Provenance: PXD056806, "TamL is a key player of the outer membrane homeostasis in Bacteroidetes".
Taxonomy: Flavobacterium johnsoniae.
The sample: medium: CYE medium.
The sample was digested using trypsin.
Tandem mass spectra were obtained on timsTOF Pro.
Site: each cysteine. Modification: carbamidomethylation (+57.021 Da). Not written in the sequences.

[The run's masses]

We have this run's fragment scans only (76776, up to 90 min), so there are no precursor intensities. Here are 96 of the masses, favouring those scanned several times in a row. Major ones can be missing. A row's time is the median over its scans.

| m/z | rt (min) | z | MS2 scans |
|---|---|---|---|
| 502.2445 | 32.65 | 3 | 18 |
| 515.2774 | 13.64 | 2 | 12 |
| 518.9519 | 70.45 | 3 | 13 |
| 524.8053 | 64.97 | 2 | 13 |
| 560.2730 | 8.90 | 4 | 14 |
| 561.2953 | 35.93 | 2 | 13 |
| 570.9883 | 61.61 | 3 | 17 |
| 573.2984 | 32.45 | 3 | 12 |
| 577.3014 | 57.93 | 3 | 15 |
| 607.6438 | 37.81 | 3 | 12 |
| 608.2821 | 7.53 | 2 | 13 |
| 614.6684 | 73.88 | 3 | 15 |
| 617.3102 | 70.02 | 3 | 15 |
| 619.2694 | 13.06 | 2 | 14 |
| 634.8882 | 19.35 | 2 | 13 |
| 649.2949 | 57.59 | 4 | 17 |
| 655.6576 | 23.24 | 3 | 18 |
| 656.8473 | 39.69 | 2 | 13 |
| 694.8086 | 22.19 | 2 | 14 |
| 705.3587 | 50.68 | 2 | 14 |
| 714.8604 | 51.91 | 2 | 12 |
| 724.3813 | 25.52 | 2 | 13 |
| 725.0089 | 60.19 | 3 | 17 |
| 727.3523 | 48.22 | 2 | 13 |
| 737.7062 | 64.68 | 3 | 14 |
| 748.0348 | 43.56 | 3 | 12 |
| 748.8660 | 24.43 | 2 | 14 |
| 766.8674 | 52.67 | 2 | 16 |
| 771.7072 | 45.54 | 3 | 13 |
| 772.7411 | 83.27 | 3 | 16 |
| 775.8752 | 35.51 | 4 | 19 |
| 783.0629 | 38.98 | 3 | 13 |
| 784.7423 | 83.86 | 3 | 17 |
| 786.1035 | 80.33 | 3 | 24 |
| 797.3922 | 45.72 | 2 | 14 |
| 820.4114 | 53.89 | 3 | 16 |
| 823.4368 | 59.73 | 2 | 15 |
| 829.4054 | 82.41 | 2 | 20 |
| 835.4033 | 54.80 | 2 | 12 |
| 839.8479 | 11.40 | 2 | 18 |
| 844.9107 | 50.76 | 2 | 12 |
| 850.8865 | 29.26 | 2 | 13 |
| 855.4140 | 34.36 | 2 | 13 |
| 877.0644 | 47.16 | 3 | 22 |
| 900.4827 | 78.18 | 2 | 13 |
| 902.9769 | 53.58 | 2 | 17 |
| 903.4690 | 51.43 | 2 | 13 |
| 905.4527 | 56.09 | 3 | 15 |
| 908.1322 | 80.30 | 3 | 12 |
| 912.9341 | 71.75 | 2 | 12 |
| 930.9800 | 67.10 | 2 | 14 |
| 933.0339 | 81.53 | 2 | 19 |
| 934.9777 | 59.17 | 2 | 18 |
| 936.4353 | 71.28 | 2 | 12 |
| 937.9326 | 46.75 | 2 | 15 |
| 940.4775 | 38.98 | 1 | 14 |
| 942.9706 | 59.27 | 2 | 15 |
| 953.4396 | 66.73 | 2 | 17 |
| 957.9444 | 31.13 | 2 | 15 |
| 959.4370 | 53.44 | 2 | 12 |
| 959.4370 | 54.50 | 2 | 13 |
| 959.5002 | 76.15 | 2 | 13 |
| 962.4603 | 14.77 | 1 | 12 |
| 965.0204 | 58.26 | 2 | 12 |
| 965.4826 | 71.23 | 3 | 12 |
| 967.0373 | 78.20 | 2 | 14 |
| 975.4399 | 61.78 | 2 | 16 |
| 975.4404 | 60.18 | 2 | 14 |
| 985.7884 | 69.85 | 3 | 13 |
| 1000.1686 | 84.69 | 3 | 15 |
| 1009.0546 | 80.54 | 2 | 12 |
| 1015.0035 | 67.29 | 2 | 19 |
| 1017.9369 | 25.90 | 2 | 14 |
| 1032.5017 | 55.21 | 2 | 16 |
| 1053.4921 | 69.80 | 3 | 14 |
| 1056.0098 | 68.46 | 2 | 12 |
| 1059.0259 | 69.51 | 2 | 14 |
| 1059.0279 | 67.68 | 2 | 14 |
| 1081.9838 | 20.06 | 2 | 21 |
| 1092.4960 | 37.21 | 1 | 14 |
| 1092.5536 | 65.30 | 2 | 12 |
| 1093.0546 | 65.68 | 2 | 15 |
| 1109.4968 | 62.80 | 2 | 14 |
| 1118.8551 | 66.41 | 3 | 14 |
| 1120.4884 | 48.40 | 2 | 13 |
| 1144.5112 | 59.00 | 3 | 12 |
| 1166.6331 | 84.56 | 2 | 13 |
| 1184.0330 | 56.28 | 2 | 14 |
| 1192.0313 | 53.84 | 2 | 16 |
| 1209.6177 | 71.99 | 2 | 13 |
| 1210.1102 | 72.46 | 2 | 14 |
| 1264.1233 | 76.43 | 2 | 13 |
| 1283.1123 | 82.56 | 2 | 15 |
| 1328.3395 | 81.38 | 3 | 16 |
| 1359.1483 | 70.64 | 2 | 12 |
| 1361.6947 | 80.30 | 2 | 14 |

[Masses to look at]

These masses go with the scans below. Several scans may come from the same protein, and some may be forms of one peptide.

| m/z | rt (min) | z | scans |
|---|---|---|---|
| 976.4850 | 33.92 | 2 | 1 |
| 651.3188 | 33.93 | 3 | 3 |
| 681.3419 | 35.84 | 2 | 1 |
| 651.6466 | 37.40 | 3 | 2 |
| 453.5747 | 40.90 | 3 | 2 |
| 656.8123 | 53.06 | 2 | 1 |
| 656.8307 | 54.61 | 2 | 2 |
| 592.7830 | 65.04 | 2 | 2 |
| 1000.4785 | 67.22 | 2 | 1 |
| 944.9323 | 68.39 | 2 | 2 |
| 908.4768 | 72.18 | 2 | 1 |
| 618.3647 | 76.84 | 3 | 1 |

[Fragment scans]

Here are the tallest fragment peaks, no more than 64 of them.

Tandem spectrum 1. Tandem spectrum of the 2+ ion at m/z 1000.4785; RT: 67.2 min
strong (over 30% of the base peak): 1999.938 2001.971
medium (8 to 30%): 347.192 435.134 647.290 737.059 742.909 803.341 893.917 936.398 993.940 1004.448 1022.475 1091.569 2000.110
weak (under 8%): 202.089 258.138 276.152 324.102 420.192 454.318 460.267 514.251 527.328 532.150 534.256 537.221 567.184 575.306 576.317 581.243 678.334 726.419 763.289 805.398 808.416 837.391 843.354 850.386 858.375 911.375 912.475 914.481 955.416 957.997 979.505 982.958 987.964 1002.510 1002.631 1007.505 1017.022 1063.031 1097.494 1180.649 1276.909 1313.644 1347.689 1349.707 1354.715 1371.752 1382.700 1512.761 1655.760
Interpreted peaks:
y2 +EK	276.152
y3 +A	347.192
y5 +DI	575.306
y9	1091.569
y11 +QQ	1347.689
b8	1022.475
b8-H2O	1004.448
precursor	1999.938
ID: TIDCYQQLQQFDIAEK
Probability correct: 90%
Runners-up: none
From: Tetratricopeptide repeat-containing protein (SAMN05444388_10838, A0A1M5R707)

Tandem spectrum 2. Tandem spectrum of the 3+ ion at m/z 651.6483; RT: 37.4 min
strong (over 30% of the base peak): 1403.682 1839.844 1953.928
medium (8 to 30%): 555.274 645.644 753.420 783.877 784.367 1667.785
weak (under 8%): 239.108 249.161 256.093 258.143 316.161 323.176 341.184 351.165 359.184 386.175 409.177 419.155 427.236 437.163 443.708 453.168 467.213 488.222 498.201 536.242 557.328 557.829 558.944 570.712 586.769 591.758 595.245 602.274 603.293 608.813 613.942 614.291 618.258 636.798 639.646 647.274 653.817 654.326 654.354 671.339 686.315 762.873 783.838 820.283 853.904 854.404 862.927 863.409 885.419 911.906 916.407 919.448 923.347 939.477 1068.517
Interpreted peaks:
y5	555.274
y6 +V	654.354
y7 +V	753.420
y9 +GE	939.477
y10 +E	1068.517
y11++ +H	603.293
y12++ +T	653.817
y13 +P	1403.682
y14++ +Y	783.877
y15 +T	1667.785
y17 +N[Deamidated]G	1839.844
b8	885.419
b10++ +EG	536.242
y16-H2O++	853.904
y16-NH3++	854.404
y17-NH3++	911.906
b11-H2O++	591.758
a3	258.143
precursor-H2O+++	645.644
ID: LN[Deamidated]GTYPTHEGEVVSYGTK
Probability correct: 75%
Runners-up: none
From: Probable membrane transporter protein (SAMN05444388_104268, A0A1M5MQH4), if the peptide is right

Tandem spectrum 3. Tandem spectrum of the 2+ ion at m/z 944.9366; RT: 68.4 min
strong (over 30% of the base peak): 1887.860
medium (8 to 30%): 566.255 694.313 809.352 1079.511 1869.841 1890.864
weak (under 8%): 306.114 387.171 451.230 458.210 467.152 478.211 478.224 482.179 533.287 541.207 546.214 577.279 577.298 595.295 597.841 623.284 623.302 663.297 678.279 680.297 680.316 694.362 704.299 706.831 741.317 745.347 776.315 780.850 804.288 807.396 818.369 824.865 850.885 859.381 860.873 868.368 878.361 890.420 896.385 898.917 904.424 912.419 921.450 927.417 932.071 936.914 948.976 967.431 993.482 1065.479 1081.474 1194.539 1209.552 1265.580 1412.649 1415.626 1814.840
Interpreted peaks: no ion series assigned
ID: unassigned
Some peaks fit a peptide that may have been co-isolated: AVASM[Oxidation]FGESANLQDFER (2+), giving y3 451.230, y4 566.255, b6 623.284, y5 694.313, y6 807.396, b8 809.352, b9 896.385, y9 1079.511, b12 1194.539, y11 1265.580, y12 1412.649

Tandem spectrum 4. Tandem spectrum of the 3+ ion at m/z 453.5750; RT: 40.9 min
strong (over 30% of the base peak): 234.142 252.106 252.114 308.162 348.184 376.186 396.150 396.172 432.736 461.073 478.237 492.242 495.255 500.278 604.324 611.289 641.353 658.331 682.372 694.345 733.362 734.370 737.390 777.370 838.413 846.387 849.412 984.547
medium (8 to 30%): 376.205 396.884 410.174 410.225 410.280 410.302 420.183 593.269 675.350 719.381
Interpreted peaks:
y2 +SK	234.142
y3 +N	348.184
y4 +F	495.255
b2 +HN	252.106
b6++	376.186
b7++ +L	432.736
b5-H2O	604.324
b6-H2O	733.362
ID: HNKIEELFNSK
Probability correct: 99%
Runners-up: none
From: Ligand-binding SRPBCC domain-containing protein (SAMN05444388_10342, A0A1M7E1F1)

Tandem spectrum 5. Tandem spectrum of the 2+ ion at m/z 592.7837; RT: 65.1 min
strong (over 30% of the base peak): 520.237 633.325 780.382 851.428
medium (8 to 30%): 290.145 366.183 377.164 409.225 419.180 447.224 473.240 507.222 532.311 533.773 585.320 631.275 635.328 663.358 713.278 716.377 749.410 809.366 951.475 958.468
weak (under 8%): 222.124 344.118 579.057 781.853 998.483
Interpreted peaks:
y2 +DR	290.145
y3 +E	419.180
y4 +T	520.237
y5 +L	633.325
y6 +F	780.382
y7 +A	851.428
y8 +F	998.483
int FAF	366.183
ID: ADFAFLTEDR
Probability correct: 99%
Runners-up: none
From: UDP-N-acetylglucosamine diphosphorylase/glucosamine-1-phosphate N-acetyltransferase (SAMN05444388_10389, A0A1M5KII4)

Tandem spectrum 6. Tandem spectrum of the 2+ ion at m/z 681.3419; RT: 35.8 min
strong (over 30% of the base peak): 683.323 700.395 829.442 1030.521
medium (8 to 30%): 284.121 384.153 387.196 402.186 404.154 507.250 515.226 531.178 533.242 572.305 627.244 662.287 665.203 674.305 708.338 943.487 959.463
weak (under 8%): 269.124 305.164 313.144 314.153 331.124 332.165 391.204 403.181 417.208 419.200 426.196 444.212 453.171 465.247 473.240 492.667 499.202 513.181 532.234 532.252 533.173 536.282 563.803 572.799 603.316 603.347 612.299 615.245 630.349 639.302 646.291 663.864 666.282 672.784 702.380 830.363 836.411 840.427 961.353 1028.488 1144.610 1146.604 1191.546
Interpreted peaks:
y6	603.347
y7 +P	700.395
y8 +E	829.442
y9 +N	943.487
y10 +S	1030.521
y11++ +I	572.305
b3 +SMI	332.165
b4 +S	419.200
b5 +N	533.242
b6 +E	662.287
b8 +PA	830.363
y10-NH3++	507.250
b3-H2O	314.153
b5-H2O	515.226
a4	391.204
int SNE	331.124
int ISNE	444.212
ID: SMISNEPANLSAK
Probability correct: 99%
Runners-up: none
From: cAMP-binding domain of CRP or a regulatory subunit of cAMP-dependent protein kinases (SAMN05444388_105278, A0A1M5P8Y2)

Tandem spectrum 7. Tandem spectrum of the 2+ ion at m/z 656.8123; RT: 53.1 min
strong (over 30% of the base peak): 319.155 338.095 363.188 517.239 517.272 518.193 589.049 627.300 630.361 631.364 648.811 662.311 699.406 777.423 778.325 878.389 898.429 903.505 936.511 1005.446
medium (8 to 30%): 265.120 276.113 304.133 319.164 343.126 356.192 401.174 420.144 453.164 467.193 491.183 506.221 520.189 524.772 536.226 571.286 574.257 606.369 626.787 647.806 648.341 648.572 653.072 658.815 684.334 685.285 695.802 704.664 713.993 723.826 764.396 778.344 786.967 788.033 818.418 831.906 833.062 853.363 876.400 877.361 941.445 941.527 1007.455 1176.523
Interpreted peaks:
y4	517.272
y5 +I	630.361
y6 +F	777.423
b4-H2O	518.193
b6-H2O	778.344
precursor-H2O++	647.806
ID: ENEYFIDVQR
Probability correct: 90%
Runners-up: none
From: Ligand-binding SRPBCC domain-containing protein (SAMN05444388_10342, A0A1M7E1F1)

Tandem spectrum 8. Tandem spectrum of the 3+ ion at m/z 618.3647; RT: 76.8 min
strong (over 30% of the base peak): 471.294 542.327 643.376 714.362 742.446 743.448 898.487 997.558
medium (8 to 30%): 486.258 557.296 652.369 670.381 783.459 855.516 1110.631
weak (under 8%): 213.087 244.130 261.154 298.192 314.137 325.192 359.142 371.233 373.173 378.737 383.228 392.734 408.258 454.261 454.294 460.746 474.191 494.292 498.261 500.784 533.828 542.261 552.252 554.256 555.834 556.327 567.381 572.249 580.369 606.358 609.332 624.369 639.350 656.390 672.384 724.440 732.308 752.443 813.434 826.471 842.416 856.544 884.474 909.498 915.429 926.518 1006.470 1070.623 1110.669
Interpreted peaks: no ion series assigned
ID: no peptide assigned
Some peaks fit a peptide that may have been co-isolated: ALKEDLIDVLVTAPINK (3+), giving y2 261.154, y4 471.294, y5 542.327, b5 557.296, y6 643.376, b6 670.381, y7 742.446, b7 783.459, b8 898.487, b9 997.558

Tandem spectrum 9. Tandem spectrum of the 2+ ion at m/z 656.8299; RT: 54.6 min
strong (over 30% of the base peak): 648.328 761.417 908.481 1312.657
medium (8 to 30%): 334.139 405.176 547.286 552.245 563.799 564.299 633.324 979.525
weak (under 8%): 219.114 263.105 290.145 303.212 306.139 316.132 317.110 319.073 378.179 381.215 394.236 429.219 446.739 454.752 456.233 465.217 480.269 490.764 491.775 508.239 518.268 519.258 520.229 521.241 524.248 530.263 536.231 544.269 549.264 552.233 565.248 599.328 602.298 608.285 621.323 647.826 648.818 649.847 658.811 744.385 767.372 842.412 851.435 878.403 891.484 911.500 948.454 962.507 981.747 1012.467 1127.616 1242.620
Against scan 5, this peptide measures about 128.09 Da heavier. Shifted by that mass: that scan's y3 to 547.286 (y4 here), y4 to 648.328 (y5 here), y5 to 761.417 (y6 here), y6 to 908.481 (y7 here), y7 to 979.525 (y8 here).
Interpreted peaks:
y2 +RK	303.212
y4 +ED	547.286
y5 +T	648.328
y6 +L	761.417
y6++	381.215
y7 +F	908.481
y7++	454.752
y8 +A	979.525
y9++ +F	563.799
y10++ +D	621.323
b3 +ADF	334.139
b4 +A	405.176
b5 +F	552.245
y4-NH3	530.263
y6-NH3	744.385
y8-NH3	962.507
b3-H2O	316.132
a3	306.139
a5	524.248
precursor-H2O++	647.826
precursor	1312.657
int FA	219.114
int DF	263.105
y9++ isotope	564.299
ID: ADFAFLTEDRK
Probability correct: 99%
Runners-up: none
From: UDP-N-acetylglucosamine diphosphorylase/glucosamine-1-phosphate N-acetyltransferase (SAMN05444388_10389, A0A1M5KII4)

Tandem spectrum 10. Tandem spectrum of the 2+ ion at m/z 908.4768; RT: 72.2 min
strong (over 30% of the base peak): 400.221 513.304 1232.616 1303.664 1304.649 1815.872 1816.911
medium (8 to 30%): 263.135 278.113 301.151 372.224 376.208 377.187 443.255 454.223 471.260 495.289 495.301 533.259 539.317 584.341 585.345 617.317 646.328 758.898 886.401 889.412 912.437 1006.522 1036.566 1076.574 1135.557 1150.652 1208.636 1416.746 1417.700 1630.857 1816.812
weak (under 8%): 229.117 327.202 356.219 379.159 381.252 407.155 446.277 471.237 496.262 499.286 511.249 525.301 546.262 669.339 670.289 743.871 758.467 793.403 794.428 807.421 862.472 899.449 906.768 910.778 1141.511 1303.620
Interpreted peaks:
y5	533.259
y6 +I	646.328
y7 +F	793.403
y9 +NV	1006.522
y10 +E	1135.557
y11 +P	1232.616
y12 +A	1303.664
y13 +I	1416.746
b3 +SVN	301.151
b4 +V	400.221
b5 +I	513.304
b6 +A	584.341
b5-H2O	495.289
a4	372.224
int NVI	327.202
int VIAP	381.252
ID: SVNVIAPENVFIEEGAK
Probability correct: 99%
Runners-up: none
From: UDP-N-acetylglucosamine diphosphorylase/glucosamine-1-phosphate N-acetyltransferase (SAMN05444388_10389, A0A1M5KII4)

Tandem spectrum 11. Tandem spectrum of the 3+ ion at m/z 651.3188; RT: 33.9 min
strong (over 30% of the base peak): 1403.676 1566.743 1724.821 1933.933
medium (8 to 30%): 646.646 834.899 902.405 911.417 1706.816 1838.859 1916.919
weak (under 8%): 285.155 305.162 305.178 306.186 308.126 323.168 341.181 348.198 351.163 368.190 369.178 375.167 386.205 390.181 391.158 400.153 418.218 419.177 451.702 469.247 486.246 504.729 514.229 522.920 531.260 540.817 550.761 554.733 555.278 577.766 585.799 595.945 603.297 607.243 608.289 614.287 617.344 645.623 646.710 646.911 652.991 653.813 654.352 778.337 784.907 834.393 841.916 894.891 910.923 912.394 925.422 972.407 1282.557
Interpreted peaks:
y3 +GTK	305.178
y5 +SY	555.278
y6 +V	654.352
y11++	603.297
y12++ +T	653.813
y13 +P	1403.676
y14 +Y	1566.743
y15++ +T	834.393
y16 +G	1724.821
y17 +N	1838.859
b3 +LNG	285.155
b4 +T	386.205
y16-H2O	1706.816
y17-H2O++	910.923
y17-NH3++	911.417
b4-H2O	368.190
b4-NH3	369.178
b5-H2O	531.260
b17-NH3++	894.891
int SYG	308.126
ID: LNGTYPTHEGEVVSYGTK
Probability correct: 99%
Runners-up: none
From: Probable membrane transporter protein (SAMN05444388_104268, A0A1M5MQH4)

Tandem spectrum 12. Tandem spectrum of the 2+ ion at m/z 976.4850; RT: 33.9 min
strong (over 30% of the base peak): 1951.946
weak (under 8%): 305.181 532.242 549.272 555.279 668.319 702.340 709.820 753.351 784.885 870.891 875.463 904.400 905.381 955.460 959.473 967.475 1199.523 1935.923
Interpreted peaks:
y3 +GTK	305.181
y5 +SY	555.279
y13++	702.340
b5	549.272
b11	1199.523
b5-NH3	532.242
precursor-H2O++	967.475
precursor	1951.946
ID: LNGTYPTHEGEVVSYGTK
Probability correct: 60%
Runners-up: none
From: Probable membrane transporter protein (SAMN05444388_104268, A0A1M5MQH4), if the peptide is right

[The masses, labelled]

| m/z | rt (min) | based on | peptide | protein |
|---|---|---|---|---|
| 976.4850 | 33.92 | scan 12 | LNGTYPTHEGEVVSYGTK (uncertain) | Probable membrane transporter protein (A0A1M5MQH4), if the peptide is right |
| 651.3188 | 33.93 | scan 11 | LNGTYPTHEGEVVSYGTK | Probable membrane transporter protein (A0A1M5MQH4) |
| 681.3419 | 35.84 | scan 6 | SMISNEPANLSAK | cAMP-binding domain of CRP or a regulatory subunit of cAMP-dependent protein kinases (A0A1M5P8Y2) |
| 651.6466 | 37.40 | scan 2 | LN[Deamidated]GTYPTHEGEVVSYGTK (uncertain) | Probable membrane transporter protein (A0A1M5MQH4), if the peptide is right |
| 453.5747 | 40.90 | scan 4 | HNKIEELFNSK | Ligand-binding SRPBCC domain-containing protein (A0A1M7E1F1) |
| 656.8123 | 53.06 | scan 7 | ENEYFIDVQR | Ligand-binding SRPBCC domain-containing protein (A0A1M7E1F1) |
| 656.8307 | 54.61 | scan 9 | ADFAFLTEDRK | UDP-N-acetylglucosamine diphosphorylase/glucosamine-1-phosphate N-acetyltransferase (A0A1M5KII4) |
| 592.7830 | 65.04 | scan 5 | ADFAFLTEDR | UDP-N-acetylglucosamine diphosphorylase/glucosamine-1-phosphate N-acetyltransferase (A0A1M5KII4) |
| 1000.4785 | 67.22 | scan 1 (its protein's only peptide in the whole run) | TIDCYQQLQQFDIAEK | Tetratricopeptide repeat-containing protein (A0A1M5R707) (rests on one peptide) |
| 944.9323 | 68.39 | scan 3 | not assigned | - |
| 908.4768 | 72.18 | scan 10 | SVNVIAPENVFIEEGAK | UDP-N-acetylglucosamine diphosphorylase/glucosamine-1-phosphate N-acetyltransferase (A0A1M5KII4) |
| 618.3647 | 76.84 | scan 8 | not assigned | - |

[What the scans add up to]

- Scans 4 and 7: 2 peptides of Ligand-binding SRPBCC domain-containing protein (SAMN05444388_10342, A0A1M7E1F1). These scans cover residues 78-87 and 144-154 of its 169 residues.
- Scans 5, 9 and 10: 3 peptides of UDP-N-acetylglucosamine diphosphorylase/glucosamine-1-phosphate N-acetyltransferase (SAMN05444388_10389, A0A1M5KII4). These scans cover residues 142-152 and 159-175 of its 391 residues.